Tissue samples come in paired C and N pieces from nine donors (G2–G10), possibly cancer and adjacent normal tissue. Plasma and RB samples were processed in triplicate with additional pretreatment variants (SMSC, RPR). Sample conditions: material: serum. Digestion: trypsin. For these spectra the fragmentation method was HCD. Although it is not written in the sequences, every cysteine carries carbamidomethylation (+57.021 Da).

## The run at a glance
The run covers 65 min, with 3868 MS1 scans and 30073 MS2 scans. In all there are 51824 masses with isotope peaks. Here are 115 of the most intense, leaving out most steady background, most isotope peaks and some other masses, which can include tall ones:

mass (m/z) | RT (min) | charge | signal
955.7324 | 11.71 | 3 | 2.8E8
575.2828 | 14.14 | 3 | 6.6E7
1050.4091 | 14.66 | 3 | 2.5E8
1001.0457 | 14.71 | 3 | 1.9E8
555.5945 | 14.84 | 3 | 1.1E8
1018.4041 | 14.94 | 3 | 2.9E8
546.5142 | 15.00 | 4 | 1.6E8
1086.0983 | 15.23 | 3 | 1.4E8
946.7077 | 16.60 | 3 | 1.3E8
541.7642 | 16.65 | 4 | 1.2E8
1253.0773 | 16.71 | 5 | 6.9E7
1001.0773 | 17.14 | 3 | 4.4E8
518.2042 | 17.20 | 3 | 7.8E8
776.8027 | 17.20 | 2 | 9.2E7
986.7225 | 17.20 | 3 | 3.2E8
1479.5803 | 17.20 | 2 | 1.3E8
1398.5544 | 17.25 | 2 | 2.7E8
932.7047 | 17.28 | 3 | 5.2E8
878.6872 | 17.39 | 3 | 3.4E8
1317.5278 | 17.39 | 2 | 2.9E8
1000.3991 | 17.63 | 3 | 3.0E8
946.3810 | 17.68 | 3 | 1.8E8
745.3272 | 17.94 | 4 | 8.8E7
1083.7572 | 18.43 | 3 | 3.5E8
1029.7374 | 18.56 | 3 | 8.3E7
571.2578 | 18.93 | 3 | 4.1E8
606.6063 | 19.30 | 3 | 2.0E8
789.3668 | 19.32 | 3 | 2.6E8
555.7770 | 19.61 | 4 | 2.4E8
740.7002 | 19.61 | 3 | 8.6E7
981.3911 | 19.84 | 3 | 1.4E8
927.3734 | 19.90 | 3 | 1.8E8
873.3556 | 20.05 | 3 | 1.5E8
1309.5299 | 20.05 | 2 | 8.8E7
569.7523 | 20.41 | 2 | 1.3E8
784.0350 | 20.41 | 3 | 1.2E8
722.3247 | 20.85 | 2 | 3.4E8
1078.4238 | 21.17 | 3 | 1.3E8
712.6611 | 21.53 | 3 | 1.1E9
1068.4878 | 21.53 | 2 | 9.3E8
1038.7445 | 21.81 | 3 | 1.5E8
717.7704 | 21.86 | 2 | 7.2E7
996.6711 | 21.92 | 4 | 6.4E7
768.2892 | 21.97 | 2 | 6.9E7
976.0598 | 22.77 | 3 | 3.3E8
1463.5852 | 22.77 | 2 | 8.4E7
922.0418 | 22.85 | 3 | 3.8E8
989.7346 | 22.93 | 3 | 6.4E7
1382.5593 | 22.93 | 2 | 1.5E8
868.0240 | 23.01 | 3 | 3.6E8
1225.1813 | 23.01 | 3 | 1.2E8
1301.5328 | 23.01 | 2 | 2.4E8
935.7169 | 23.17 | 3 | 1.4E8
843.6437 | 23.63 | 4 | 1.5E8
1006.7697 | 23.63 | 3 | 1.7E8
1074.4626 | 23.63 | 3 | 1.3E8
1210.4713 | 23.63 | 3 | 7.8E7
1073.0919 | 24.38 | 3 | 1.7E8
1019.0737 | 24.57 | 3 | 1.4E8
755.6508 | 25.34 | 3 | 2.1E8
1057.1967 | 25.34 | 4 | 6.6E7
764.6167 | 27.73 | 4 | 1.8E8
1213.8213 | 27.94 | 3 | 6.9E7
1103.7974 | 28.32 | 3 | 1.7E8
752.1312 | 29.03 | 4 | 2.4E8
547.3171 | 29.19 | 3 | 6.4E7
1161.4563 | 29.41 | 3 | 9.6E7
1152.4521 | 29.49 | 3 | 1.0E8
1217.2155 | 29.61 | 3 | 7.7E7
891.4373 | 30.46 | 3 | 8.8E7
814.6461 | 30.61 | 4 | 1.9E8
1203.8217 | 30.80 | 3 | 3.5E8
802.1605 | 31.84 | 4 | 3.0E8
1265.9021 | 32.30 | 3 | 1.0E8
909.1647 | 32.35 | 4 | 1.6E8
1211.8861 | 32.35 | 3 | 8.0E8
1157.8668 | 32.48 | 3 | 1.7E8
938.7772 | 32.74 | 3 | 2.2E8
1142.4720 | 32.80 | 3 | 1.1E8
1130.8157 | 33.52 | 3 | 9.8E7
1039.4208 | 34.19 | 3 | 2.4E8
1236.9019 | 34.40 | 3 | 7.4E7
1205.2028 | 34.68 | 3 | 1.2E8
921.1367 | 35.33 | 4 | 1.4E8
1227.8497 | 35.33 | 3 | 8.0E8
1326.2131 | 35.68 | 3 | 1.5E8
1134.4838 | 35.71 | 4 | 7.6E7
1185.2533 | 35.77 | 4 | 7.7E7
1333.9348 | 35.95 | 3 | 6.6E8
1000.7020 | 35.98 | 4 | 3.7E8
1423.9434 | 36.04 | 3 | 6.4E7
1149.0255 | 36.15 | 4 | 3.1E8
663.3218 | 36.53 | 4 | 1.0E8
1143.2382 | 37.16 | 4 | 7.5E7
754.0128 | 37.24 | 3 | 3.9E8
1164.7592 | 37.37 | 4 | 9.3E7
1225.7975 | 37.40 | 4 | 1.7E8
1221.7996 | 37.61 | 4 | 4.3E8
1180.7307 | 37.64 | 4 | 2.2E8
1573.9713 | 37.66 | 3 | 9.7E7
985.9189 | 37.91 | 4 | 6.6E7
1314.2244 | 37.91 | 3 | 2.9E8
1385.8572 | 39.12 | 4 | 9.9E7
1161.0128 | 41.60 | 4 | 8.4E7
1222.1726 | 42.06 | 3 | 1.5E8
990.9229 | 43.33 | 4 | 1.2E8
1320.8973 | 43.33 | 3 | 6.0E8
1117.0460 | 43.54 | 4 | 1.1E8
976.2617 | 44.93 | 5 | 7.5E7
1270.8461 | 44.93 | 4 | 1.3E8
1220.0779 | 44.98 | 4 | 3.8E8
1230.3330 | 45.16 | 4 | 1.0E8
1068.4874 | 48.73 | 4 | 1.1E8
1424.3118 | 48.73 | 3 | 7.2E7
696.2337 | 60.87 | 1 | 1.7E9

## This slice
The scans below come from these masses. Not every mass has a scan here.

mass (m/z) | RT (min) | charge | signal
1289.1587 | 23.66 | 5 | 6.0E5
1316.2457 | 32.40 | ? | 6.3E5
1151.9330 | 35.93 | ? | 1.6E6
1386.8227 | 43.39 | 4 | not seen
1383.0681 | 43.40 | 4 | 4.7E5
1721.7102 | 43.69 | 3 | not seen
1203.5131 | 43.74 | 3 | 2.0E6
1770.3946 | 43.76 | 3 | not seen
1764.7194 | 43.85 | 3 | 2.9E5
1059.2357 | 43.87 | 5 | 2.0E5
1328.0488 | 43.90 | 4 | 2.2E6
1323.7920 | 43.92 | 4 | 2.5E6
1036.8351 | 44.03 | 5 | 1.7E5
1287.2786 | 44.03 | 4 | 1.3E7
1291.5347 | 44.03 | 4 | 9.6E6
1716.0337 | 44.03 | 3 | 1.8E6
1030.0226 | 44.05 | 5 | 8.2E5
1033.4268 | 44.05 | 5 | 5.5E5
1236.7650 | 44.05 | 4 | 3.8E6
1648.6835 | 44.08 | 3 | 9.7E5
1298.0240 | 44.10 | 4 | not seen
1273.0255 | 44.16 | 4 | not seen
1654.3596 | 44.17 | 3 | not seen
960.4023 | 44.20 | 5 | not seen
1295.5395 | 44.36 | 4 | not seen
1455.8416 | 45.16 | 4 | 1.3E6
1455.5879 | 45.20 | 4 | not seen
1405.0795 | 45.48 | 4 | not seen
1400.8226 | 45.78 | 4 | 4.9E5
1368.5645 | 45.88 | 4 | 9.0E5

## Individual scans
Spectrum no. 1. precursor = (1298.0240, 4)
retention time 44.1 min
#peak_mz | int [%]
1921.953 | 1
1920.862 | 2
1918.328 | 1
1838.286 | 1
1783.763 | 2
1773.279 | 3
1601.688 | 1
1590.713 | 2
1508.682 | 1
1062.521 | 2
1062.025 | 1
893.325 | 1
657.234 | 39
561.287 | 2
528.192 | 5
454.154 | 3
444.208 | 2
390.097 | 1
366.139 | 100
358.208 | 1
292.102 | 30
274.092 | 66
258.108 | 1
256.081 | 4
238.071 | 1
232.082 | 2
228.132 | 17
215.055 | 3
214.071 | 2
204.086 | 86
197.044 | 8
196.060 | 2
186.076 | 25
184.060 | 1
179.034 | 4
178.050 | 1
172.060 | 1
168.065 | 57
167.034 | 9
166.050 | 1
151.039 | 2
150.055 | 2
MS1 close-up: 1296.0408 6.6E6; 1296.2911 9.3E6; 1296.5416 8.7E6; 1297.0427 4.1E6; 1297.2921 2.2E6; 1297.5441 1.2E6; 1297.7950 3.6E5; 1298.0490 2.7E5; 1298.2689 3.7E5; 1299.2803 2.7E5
Ion assignments: none made
Rank 1: unknown

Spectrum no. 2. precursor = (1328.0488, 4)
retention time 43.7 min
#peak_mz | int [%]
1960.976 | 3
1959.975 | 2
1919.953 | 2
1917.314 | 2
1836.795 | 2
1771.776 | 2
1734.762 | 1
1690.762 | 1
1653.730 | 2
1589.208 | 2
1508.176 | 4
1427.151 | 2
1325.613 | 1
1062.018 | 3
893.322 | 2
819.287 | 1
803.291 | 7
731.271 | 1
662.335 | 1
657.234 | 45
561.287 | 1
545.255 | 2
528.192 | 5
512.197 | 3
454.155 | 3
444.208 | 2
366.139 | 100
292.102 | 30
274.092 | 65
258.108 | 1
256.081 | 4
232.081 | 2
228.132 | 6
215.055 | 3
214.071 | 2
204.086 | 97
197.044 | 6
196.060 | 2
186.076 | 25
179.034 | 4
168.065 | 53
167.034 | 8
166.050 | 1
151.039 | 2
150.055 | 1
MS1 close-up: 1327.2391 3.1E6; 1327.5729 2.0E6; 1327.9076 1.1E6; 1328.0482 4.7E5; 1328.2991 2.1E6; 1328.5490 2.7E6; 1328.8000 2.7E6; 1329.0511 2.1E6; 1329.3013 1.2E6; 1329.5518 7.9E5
Ion assignments: none made
Rank 1: unassigned

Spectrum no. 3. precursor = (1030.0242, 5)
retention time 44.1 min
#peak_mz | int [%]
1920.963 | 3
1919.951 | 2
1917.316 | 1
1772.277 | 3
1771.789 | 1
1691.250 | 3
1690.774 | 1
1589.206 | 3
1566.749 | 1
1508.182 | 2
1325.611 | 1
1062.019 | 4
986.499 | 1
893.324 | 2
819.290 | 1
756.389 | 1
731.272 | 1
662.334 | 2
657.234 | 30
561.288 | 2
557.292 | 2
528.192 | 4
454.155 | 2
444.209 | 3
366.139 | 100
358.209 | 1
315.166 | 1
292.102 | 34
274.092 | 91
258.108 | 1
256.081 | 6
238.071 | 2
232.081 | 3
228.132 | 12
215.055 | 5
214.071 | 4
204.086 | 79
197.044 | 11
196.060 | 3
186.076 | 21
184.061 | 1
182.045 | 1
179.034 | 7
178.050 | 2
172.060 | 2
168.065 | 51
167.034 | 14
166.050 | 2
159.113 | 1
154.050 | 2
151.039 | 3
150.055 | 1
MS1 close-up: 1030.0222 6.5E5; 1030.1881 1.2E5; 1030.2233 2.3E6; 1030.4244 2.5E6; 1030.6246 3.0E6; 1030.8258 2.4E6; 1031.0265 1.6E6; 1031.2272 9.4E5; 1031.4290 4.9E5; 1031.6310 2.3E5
Ion assignments: {"358.209": "y3+", "315.166": "b3+", "444.209": "b4+", "557.292": "b5+", "756.389": "b7+", "986.499": "b9-H2O+", "159.113": "a2+", "168.065": "HexNAc-2H2O oxonium", "186.076": "HexNAc-H2O oxonium", "204.086": "HexNAc oxonium", "274.092": "NeuAc-H2O oxonium", "292.102": "NeuAc oxonium", "366.139": "HexHexNAc oxonium", "528.192": "Hex2HexNAc oxonium", "657.234": "HexHexNAcNeuAc oxonium", "1062.019": "Y1++", "1325.611": "Y4++", "1919.951": "Y0+", "228.132": "VQ internal", "258.108": "QE internal", "1920.963": "Y0+ isotope"}
Rank 1: SVQEIQATFFYFTPN(HexNAc6Hex7NeuAc3)K
Posterior probability: 0.90
Competing matches: -

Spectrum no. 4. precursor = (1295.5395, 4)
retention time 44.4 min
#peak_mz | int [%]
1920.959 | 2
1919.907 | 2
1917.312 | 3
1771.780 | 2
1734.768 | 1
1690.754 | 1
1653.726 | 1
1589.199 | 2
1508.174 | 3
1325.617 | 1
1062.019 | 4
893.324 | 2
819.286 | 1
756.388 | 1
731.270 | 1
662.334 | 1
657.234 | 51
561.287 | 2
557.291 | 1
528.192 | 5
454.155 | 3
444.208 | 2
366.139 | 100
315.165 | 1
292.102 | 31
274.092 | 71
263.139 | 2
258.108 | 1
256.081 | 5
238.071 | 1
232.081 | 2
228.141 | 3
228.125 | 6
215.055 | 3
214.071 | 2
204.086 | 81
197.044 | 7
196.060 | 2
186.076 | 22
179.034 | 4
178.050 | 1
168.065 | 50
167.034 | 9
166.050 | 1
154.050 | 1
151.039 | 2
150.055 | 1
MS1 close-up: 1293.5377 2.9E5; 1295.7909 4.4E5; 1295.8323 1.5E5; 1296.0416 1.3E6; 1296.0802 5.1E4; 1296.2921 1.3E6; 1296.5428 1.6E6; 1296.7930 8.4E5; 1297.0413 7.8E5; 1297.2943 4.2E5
Ion assignments: {"315.165": "b3+", "444.208": "b4+", "557.291": "b5+", "756.388": "b7+", "168.065": "HexNAc-2H2O oxonium", "186.076": "HexNAc-H2O oxonium", "204.086": "HexNAc oxonium", "274.092": "NeuAc-H2O oxonium", "292.102": "NeuAc oxonium", "366.139": "HexHexNAc oxonium", "528.192": "Hex2HexNAc oxonium", "657.234": "HexHexNAcNeuAc oxonium", "1062.019": "Y1++", "1325.617": "Y4++", "258.108": "QE internal"}
Rank 1: SVQEIQATFFYFTPNK with an N-glycan of about 3259 Da, composition not settled
Posterior probability: 0.90
Competing matches: -

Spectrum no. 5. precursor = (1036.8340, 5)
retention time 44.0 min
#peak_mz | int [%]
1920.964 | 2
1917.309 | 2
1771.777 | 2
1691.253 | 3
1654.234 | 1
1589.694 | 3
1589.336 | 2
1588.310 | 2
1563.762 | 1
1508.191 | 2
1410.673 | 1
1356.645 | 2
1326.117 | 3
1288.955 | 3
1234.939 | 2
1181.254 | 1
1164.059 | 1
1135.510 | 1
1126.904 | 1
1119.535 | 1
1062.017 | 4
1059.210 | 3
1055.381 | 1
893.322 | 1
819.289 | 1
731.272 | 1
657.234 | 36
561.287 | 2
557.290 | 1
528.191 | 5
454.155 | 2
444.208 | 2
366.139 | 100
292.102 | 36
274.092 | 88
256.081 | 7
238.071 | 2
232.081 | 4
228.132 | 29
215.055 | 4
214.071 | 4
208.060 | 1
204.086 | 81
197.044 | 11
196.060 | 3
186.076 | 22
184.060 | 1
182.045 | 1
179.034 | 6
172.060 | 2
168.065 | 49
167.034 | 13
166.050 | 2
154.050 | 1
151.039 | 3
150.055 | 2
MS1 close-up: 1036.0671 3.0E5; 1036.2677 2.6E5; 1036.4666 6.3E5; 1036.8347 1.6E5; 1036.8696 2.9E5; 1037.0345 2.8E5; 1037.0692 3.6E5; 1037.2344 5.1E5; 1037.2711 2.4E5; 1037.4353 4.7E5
Ion assignments: none made
Rank 1: none found

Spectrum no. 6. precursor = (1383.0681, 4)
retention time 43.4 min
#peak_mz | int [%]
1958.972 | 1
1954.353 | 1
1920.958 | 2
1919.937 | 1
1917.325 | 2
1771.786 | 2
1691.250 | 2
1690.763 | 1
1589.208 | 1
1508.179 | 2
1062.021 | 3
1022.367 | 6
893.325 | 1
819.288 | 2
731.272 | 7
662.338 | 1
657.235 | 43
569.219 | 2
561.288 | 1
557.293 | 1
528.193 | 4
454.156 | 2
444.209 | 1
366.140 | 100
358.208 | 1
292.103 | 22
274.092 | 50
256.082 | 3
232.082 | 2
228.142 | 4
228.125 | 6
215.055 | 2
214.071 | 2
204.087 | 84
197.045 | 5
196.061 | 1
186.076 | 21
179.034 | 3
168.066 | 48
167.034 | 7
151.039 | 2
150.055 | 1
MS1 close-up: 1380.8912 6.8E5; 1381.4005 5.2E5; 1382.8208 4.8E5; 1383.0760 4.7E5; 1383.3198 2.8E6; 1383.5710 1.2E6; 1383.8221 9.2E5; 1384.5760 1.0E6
Ion assignments: {"358.208": "y3+", "444.209": "b4+", "557.293": "b5+", "168.066": "HexNAc-2H2O oxonium", "186.076": "HexNAc-H2O oxonium", "204.087": "HexNAc oxonium", "274.092": "NeuAc-H2O oxonium", "292.103": "NeuAc oxonium", "366.140": "HexHexNAc oxonium", "528.193": "Hex2HexNAc oxonium", "657.235": "HexHexNAcNeuAc oxonium", "1062.021": "Y1++", "1919.937": "Y0+"}
Rank 1: SVQEIQATFFYFTPNK, glycosylated (about 3609 Da of glycan, composition uncertain)
Posterior probability: 0.90
Competing matches: -

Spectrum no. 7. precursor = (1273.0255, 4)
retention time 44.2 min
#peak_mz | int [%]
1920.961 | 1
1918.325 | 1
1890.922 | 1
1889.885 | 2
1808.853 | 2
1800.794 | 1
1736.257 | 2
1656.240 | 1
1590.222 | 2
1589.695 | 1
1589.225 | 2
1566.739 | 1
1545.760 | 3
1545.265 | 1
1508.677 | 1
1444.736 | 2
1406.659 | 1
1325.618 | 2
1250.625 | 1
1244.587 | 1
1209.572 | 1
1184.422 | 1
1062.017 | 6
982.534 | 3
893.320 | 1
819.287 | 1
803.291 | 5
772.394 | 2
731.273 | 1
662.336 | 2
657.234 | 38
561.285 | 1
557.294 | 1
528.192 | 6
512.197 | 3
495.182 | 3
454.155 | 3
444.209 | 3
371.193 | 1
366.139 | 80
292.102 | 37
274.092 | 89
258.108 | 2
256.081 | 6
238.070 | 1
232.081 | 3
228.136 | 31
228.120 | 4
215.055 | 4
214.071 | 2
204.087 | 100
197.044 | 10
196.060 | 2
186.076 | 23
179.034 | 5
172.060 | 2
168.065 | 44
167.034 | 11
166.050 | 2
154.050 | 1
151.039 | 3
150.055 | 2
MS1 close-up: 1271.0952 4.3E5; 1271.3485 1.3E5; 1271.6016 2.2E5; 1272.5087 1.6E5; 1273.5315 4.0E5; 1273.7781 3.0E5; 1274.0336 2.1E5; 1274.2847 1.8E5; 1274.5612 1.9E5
Ion assignments: none made
Rank 1: no confident match

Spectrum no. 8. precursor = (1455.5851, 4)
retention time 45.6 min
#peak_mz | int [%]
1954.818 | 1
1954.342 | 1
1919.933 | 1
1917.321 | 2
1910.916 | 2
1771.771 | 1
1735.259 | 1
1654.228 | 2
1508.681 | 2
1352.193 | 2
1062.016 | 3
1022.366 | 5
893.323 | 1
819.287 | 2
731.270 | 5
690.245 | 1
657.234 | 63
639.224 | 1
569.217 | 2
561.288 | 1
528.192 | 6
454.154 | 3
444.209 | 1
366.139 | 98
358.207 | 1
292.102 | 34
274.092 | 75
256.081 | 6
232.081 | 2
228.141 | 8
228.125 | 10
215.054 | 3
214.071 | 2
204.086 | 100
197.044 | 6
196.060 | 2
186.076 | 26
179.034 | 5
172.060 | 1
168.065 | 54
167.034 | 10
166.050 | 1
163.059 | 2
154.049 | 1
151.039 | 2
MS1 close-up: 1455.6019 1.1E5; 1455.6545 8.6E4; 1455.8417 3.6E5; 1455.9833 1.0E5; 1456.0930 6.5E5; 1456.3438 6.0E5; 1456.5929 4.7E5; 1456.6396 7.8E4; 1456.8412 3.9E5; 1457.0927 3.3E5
Ion assignments: none made
Rank 1: unassigned

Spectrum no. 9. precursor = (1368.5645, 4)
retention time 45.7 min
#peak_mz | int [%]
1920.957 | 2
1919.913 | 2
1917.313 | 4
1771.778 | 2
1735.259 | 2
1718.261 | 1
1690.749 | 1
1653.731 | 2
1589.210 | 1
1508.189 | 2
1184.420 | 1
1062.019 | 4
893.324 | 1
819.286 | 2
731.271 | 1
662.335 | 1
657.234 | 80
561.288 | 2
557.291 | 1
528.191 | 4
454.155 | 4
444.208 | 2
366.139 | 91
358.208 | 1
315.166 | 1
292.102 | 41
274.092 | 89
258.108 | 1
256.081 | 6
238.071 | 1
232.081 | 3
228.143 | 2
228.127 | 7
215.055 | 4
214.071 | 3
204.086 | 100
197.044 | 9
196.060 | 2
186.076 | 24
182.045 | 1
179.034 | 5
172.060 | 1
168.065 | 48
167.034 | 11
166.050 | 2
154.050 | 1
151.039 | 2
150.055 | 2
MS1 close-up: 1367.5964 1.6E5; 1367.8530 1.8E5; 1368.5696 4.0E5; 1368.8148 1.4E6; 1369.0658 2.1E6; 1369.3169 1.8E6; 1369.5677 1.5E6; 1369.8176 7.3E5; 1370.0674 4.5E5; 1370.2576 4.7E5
Ion assignments: none made
Rank 1: not identified

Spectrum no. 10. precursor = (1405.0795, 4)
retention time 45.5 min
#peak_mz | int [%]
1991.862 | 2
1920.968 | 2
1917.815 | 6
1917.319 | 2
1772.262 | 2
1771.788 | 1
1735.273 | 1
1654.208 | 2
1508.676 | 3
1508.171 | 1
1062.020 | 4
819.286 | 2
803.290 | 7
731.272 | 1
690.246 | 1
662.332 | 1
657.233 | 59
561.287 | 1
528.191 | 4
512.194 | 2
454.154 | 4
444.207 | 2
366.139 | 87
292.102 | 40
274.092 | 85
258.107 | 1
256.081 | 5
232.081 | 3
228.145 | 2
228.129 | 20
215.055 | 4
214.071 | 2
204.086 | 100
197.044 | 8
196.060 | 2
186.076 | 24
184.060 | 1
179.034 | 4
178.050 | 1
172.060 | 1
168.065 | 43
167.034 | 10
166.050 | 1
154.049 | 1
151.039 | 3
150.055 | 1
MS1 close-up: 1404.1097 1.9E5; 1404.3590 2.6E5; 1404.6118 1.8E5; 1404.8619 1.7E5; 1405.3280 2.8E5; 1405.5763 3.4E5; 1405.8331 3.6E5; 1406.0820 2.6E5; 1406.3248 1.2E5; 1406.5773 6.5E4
Ion assignments: none made
Rank 1: no confident match

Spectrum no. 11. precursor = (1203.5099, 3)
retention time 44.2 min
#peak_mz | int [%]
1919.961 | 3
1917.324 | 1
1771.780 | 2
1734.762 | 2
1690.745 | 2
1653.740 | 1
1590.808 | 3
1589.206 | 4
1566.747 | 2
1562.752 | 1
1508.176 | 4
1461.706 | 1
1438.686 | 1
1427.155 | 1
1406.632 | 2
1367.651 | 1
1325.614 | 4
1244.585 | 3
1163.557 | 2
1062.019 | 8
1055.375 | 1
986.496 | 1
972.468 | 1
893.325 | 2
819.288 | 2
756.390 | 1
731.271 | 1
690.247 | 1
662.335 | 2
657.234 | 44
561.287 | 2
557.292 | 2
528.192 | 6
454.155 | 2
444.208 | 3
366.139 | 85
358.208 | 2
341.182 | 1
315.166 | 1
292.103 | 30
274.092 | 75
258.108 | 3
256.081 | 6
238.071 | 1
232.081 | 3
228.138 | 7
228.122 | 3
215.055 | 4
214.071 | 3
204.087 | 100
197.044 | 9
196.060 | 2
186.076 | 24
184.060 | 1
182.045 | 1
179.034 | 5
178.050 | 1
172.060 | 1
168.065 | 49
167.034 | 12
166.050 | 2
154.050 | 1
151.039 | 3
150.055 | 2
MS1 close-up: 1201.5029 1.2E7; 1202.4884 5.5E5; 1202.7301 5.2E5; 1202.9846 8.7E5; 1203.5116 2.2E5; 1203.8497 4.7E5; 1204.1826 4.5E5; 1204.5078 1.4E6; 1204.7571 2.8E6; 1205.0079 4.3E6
Ion assignments: {"358.208": "y3+", "315.166": "b3+", "444.208": "b4+", "557.292": "b5+", "756.390": "b7+", "1461.706": "b12+", "1562.752": "b13+", "341.182": "y3-NH3+", "986.496": "b9-H2O+", "168.065": "HexNAc-2H2O oxonium", "186.076": "HexNAc-H2O oxonium", "204.087": "HexNAc oxonium", "366.139": "HexHexNAc oxonium", "528.192": "Hex2HexNAc oxonium", "1062.019": "Y1++", "1163.557": "Y2++", "1244.585": "Y3++", "1325.614": "Y4++", "1406.632": "Y5++", "1919.961": "Y0+", "258.108": "QE internal"}
Rank 1: SVQEIQATFFYFTPNK with an N-glycan of about 1687 Da, composition not settled, taking the precursor as the M+2 isotope peak
Posterior probability: 0.90
Competing matches: -

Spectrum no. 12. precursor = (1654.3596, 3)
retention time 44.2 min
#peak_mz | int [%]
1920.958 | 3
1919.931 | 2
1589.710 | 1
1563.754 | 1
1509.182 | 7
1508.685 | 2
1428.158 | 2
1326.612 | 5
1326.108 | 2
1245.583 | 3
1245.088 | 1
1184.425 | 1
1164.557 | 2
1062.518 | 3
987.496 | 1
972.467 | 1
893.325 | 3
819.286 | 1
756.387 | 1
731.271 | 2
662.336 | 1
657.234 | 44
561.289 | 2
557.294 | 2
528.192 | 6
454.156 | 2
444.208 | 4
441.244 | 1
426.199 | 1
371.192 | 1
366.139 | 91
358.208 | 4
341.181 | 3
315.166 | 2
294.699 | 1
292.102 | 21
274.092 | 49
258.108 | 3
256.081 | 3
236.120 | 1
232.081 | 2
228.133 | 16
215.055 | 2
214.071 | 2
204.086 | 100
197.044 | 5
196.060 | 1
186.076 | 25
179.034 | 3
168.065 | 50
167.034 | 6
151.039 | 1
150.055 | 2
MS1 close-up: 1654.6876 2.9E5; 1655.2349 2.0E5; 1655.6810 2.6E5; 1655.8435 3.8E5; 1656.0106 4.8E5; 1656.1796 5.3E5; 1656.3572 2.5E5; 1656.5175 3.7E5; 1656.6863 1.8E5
Ion assignments: none made
Rank 1: no peptide assigned

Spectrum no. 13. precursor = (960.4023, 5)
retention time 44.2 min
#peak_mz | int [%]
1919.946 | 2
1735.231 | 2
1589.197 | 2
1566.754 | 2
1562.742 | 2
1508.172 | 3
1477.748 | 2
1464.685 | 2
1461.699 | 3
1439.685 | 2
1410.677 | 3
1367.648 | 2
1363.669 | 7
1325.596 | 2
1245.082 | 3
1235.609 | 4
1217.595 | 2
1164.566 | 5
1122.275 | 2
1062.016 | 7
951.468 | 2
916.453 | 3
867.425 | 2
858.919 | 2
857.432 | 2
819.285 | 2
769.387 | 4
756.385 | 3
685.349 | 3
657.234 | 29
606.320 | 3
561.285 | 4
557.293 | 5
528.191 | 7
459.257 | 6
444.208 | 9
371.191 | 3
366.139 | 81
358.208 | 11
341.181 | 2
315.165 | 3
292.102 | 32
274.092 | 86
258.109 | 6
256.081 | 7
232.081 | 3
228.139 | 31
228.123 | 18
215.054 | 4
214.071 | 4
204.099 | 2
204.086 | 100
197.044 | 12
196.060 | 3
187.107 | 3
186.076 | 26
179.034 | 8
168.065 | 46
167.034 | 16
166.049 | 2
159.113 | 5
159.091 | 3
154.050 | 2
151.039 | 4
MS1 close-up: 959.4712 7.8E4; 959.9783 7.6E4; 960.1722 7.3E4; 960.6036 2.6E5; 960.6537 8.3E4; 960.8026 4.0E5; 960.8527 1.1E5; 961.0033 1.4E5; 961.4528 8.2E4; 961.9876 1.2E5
Ion assignments: {"358.208": "y3+", "459.257": "y4+", "606.320": "y5+", "769.387": "y6+", "916.453": "y7+", "1164.566": "y9+", "1235.609": "y10+", "1363.669": "y11+", "867.425": "y14++", "187.107": "b2+", "315.165": "b3+", "444.208": "b4+", "557.293": "b5+", "685.349": "b6+", "756.385": "b7+", "857.432": "b8+", "1461.699": "b12+", "1562.742": "b13+", "341.181": "y3-NH3+", "1217.595": "y10-H2O+", "858.919": "y14-NH3++", "159.113": "a2+", "168.065": "HexNAc-2H2O oxonium", "186.076": "HexNAc-H2O oxonium", "204.086": "HexNAc oxonium", "274.092": "NeuAc-H2O oxonium", "292.102": "NeuAc oxonium", "366.139": "HexHexNAc oxonium", "528.191": "Hex2HexNAc oxonium", "657.234": "HexHexNAcNeuAc oxonium", "1062.016": "Y1++", "1325.596": "Y4++", "1919.946": "Y0+", "258.109": "QE internal", "371.191": "QEI internal"}
Rank 1: SVQEIQATFFYFTPNK, glycosylated (about 2878 Da of glycan, composition uncertain)
Posterior probability: 0.90
Competing matches: -

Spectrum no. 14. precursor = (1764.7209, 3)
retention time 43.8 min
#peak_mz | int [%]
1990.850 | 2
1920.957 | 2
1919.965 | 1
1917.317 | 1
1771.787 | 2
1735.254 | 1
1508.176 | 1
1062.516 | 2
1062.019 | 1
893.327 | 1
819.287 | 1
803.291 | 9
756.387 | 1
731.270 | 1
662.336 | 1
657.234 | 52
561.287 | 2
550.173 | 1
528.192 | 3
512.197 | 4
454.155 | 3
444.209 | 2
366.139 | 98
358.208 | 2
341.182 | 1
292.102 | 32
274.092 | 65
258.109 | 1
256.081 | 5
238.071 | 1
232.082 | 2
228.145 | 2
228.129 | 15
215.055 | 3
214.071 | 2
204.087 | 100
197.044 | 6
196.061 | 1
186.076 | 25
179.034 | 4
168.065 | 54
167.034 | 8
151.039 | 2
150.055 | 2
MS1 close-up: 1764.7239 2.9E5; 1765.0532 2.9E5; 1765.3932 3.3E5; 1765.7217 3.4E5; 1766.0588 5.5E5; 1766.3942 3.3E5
Ion assignments: {"358.208": "y3+", "444.209": "b4+", "756.387": "b7+", "341.182": "y3-NH3+", "168.065": "HexNAc-2H2O oxonium", "186.076": "HexNAc-H2O oxonium", "204.087": "HexNAc oxonium", "274.092": "NeuAc-H2O oxonium", "292.102": "NeuAc oxonium", "366.139": "HexHexNAc oxonium", "512.197": "HexHexNAcFuc oxonium", "528.192": "Hex2HexNAc oxonium", "657.234": "HexHexNAcNeuAc oxonium", "1062.019": "Y1++", "1919.965": "Y0+", "258.109": "QE internal", "1062.516": "Y1++ isotope", "1920.957": "Y0+ isotope"}
Rank 1: SVQEIQATFFYFTPN(HexNAc6Hex7Fuc1NeuAc3)K
Posterior probability: 0.90
Competing matches: -

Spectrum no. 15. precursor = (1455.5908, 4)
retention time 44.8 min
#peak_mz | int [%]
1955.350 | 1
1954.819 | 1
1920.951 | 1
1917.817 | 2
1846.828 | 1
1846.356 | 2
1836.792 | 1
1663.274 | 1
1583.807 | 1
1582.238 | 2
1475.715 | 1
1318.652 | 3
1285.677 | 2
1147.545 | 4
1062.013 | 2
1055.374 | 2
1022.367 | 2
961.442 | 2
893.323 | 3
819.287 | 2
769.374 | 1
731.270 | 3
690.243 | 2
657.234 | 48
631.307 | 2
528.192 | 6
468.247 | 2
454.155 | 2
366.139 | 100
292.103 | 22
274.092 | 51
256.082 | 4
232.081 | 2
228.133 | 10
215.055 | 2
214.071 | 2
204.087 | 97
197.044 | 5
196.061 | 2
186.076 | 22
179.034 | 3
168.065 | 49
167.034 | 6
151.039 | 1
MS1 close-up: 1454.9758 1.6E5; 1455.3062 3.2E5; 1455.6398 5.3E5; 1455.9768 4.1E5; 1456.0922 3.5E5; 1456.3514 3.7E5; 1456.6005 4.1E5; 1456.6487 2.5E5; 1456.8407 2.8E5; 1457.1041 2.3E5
Ion assignments: none made
Rank 1: none found

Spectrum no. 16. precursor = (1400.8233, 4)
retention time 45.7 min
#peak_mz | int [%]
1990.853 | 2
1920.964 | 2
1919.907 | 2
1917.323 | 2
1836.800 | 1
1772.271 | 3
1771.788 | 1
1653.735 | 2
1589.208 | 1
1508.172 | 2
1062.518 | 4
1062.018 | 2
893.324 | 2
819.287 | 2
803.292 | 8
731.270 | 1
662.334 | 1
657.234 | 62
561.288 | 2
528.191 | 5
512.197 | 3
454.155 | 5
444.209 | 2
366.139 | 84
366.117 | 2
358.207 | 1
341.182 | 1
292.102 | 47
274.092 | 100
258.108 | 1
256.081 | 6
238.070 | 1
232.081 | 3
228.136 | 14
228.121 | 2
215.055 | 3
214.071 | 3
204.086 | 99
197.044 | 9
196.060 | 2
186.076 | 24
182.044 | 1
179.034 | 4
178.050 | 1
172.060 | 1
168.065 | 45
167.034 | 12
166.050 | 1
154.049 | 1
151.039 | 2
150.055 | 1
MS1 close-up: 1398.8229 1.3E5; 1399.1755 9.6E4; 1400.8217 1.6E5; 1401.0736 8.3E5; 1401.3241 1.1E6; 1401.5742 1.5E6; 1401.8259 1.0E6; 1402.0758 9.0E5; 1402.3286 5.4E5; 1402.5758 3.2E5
Ion assignments: none made
Rank 1: unidentified

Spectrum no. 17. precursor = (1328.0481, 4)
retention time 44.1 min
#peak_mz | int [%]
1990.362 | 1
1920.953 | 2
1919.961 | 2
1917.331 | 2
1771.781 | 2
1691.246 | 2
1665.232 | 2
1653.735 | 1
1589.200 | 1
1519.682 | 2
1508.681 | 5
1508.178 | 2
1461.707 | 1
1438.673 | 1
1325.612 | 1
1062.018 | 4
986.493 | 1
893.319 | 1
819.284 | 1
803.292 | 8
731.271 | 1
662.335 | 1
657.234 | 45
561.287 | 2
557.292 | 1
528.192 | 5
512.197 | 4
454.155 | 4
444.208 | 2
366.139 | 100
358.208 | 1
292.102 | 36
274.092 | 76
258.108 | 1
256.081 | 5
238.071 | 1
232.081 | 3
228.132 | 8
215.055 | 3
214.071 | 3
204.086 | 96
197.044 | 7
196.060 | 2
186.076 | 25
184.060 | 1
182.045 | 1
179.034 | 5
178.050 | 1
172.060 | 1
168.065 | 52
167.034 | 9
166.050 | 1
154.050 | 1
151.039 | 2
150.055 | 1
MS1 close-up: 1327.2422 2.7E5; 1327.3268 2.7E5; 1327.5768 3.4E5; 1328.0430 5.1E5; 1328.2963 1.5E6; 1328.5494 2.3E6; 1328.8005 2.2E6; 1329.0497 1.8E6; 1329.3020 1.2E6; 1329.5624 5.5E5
Ion assignments: {"358.208": "y3+", "444.208": "b4+", "557.292": "b5+", "1461.707": "b12+", "986.493": "b9-H2O+", "168.065": "HexNAc-2H2O oxonium", "186.076": "HexNAc-H2O oxonium", "204.086": "HexNAc oxonium", "274.092": "NeuAc-H2O oxonium", "292.102": "NeuAc oxonium", "366.139": "HexHexNAc oxonium", "512.197": "HexHexNAcFuc oxonium", "528.192": "Hex2HexNAc oxonium", "657.234": "HexHexNAcNeuAc oxonium", "1062.018": "Y1++", "1325.612": "Y4++", "1919.961": "Y0+", "228.132": "VQ internal", "258.108": "QE internal", "1920.953": "Y0+ isotope"}
Rank 1: SVQEIQATFFYFTPNK plus an N-glycan near 3389 Da; its composition is open
Posterior probability: 0.90
Competing matches: -

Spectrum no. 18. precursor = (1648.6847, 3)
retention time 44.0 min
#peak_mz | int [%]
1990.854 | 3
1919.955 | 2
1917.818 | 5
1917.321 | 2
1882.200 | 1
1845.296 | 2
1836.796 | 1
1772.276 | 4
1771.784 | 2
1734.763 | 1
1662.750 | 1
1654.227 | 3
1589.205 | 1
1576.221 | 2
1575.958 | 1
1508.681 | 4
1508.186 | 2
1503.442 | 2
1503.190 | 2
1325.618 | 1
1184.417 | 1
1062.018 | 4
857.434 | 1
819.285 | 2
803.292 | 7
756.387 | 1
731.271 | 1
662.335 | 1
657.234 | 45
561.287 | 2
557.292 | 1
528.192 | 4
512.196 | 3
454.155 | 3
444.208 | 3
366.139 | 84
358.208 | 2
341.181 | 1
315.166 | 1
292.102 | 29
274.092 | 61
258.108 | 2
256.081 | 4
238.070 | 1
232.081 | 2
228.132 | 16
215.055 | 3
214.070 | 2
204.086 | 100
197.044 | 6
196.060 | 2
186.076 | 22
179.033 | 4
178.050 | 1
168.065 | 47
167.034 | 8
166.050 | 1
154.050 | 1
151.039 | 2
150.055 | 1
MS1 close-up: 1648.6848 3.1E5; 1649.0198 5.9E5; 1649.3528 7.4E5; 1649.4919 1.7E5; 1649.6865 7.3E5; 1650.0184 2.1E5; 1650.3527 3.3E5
Ion assignments: {"358.208": "y3+", "315.166": "b3+", "444.208": "b4+", "557.292": "b5+", "756.387": "b7+", "857.434": "b8+", "341.181": "y3-NH3+", "168.065": "HexNAc-2H2O oxonium", "186.076": "HexNAc-H2O oxonium", "204.086": "HexNAc oxonium", "274.092": "NeuAc-H2O oxonium", "292.102": "NeuAc oxonium", "366.139": "HexHexNAc oxonium", "512.196": "HexHexNAcFuc oxonium", "528.192": "Hex2HexNAc oxonium", "657.234": "HexHexNAcNeuAc oxonium", "1062.018": "Y1++", "1325.618": "Y4++", "1919.955": "Y0+", "228.132": "VQ internal", "258.108": "QE internal"}
Rank 1: SVQEIQATFFYFTPNK, glycosylated (about 3024 Da of glycan, composition uncertain)
Posterior probability: 0.90
Competing matches: -

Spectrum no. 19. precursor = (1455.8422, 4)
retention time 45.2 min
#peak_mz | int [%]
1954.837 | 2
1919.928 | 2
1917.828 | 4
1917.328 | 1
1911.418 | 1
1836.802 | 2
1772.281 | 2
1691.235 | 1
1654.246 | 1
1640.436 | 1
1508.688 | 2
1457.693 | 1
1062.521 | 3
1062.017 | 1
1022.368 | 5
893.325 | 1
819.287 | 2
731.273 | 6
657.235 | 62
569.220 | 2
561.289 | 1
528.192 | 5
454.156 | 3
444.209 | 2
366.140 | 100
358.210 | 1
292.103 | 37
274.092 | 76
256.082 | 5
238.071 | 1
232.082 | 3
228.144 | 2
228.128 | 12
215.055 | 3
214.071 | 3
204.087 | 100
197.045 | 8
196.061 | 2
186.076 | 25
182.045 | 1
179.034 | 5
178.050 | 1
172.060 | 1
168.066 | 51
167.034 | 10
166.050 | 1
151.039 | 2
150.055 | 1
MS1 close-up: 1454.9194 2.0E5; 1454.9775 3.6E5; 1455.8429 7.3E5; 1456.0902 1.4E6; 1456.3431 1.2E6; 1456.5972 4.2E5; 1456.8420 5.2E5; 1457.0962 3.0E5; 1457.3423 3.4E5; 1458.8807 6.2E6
Ion assignments: none made
Rank 1: no reliable match

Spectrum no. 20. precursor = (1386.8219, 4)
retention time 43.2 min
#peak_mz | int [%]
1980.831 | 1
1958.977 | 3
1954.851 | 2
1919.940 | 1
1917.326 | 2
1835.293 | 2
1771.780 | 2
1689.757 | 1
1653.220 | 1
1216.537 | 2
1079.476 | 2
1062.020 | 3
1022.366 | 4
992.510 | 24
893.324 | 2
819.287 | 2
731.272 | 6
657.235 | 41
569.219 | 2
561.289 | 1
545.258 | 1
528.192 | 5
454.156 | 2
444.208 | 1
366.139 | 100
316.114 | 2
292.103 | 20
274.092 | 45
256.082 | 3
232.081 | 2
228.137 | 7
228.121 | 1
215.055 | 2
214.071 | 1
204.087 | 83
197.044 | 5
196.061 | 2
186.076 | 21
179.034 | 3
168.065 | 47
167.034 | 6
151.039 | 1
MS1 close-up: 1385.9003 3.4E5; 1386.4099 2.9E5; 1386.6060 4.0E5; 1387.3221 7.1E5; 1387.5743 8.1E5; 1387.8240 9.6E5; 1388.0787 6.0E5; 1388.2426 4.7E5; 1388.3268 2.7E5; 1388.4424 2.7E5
Ion assignments: none made
Rank 1: unidentified

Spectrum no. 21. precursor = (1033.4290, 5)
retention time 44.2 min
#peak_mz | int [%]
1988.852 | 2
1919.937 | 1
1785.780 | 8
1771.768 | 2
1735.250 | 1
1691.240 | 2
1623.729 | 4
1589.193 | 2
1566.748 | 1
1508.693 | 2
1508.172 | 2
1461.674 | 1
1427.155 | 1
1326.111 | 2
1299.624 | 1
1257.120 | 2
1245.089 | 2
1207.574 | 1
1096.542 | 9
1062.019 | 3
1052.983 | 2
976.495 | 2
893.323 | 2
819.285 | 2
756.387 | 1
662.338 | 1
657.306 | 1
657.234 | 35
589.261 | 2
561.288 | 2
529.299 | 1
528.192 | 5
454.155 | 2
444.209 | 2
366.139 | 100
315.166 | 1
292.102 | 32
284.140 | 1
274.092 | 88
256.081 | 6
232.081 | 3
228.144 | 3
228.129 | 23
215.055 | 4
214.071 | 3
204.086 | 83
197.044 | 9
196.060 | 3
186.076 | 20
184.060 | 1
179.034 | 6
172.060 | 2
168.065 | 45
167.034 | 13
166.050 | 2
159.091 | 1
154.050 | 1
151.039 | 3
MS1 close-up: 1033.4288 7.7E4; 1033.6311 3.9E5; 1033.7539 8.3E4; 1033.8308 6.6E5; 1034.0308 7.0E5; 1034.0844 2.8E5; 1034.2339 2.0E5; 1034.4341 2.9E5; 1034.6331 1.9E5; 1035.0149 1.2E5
Ion assignments: {"315.166": "b3+", "444.209": "b4+", "756.387": "b7+", "168.065": "HexNAc-2H2O oxonium", "186.076": "HexNAc-H2O oxonium", "204.086": "HexNAc oxonium", "274.092": "NeuAc-H2O oxonium", "292.102": "NeuAc oxonium", "366.139": "HexHexNAc oxonium", "528.192": "Hex2HexNAc oxonium", "657.234": "HexHexNAcNeuAc oxonium", "1062.019": "Y1++", "1919.937": "Y0+"}
Rank 1: SVQEIQATFFYFTPNK, glycosylated (about 3243 Da of glycan, composition uncertain)
Posterior probability: 0.90
Competing matches: -

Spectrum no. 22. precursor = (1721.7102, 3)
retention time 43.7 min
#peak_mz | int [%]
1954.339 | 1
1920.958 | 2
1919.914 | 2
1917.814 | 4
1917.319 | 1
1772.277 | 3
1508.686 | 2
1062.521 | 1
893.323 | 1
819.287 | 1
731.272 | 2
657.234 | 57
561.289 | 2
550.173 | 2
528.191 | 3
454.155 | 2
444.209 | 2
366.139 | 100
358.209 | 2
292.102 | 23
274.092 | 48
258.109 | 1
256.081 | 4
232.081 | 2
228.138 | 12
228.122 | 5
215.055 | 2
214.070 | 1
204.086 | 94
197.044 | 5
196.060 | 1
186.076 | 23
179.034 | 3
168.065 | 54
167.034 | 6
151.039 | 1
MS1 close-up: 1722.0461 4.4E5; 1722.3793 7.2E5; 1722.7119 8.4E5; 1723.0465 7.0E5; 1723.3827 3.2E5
Ion assignments: none made
Rank 1: unknown

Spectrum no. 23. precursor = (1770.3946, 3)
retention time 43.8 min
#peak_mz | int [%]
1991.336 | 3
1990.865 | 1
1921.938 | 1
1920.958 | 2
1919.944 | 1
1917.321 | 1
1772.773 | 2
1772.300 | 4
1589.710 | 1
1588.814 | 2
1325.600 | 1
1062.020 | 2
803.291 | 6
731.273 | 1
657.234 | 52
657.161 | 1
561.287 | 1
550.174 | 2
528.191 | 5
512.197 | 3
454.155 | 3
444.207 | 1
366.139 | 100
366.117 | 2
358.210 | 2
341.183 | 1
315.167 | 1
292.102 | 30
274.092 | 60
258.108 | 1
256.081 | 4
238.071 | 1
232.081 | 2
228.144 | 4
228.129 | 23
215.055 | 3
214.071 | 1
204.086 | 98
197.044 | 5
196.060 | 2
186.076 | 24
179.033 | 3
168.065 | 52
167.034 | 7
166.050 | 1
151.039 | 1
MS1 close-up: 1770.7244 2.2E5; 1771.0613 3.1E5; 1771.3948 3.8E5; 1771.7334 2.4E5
Ion assignments: {"358.210": "y3+", "315.167": "b3+", "444.207": "b4+", "341.183": "y3-NH3+", "168.065": "HexNAc-2H2O oxonium", "186.076": "HexNAc-H2O oxonium", "204.086": "HexNAc oxonium", "274.092": "NeuAc-H2O oxonium", "292.102": "NeuAc oxonium", "366.139": "HexHexNAc oxonium", "512.197": "HexHexNAcFuc oxonium", "528.191": "Hex2HexNAc oxonium", "657.234": "HexHexNAcNeuAc oxonium", "1062.020": "Y1++", "1325.600": "Y4++", "1919.944": "Y0+", "258.108": "QE internal", "1920.958": "Y0+ isotope"}
Rank 1: SVQEIQATFFYFTPNK carrying about 3389 Da of N-glycan of unsettled composition
Posterior probability: 0.90
Competing matches: -

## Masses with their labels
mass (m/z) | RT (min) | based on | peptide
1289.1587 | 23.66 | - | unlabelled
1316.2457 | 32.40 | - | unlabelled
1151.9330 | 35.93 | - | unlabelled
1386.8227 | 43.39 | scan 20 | unlabelled
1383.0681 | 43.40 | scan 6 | SVQEIQATFFYFTPNK plus an N-glycan near 3609 Da; its composition is open
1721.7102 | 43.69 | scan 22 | unlabelled
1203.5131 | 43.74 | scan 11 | SVQEIQATFFYFTPNK, glycosylated (about 1687 Da of glycan, composition uncertain), taking the precursor as the M+2 isotope peak
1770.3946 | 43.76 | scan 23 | SVQEIQATFFYFTPNK plus an N-glycan near 3389 Da; its composition is open
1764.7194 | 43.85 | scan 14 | SVQEIQATFFYFTPN(HexNAc6Hex7Fuc1NeuAc3)K
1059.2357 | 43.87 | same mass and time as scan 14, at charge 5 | SVQEIQATFFYFTPN(HexNAc6Hex7Fuc1NeuAc3)K
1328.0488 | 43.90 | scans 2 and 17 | SVQEIQATFFYFTPNK, glycosylated (about 3389 Da of glycan, composition uncertain)
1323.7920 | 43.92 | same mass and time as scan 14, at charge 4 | SVQEIQATFFYFTPN(HexNAc6Hex7Fuc1NeuAc3)K
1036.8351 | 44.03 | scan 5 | unlabelled
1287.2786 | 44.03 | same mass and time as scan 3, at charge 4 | SVQEIQATFFYFTPN(HexNAc6Hex7NeuAc3)K
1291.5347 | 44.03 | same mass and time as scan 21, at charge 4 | SVQEIQATFFYFTPNK carrying about 3243 Da of N-glycan of unsettled composition
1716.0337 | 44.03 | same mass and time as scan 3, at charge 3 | SVQEIQATFFYFTPN(HexNAc6Hex7NeuAc3)K
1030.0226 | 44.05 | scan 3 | SVQEIQATFFYFTPN(HexNAc6Hex7NeuAc3)K
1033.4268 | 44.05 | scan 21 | SVQEIQATFFYFTPNK with an N-glycan of about 3243 Da, composition not settled
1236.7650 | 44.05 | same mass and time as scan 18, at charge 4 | SVQEIQATFFYFTPNK carrying about 3024 Da of N-glycan of unsettled composition
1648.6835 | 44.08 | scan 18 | SVQEIQATFFYFTPNK, glycosylated (about 3024 Da of glycan, composition uncertain)
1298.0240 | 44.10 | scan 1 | unlabelled
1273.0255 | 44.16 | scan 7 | unlabelled
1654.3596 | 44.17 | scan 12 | unlabelled
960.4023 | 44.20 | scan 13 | SVQEIQATFFYFTPNK plus an N-glycan near 2878 Da; its composition is open
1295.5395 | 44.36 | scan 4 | SVQEIQATFFYFTPNK, glycosylated (about 3259 Da of glycan, composition uncertain)
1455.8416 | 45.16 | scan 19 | unlabelled
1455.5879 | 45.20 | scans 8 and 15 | unlabelled
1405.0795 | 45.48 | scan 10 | unlabelled
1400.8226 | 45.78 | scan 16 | unlabelled
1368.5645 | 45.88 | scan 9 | unlabelled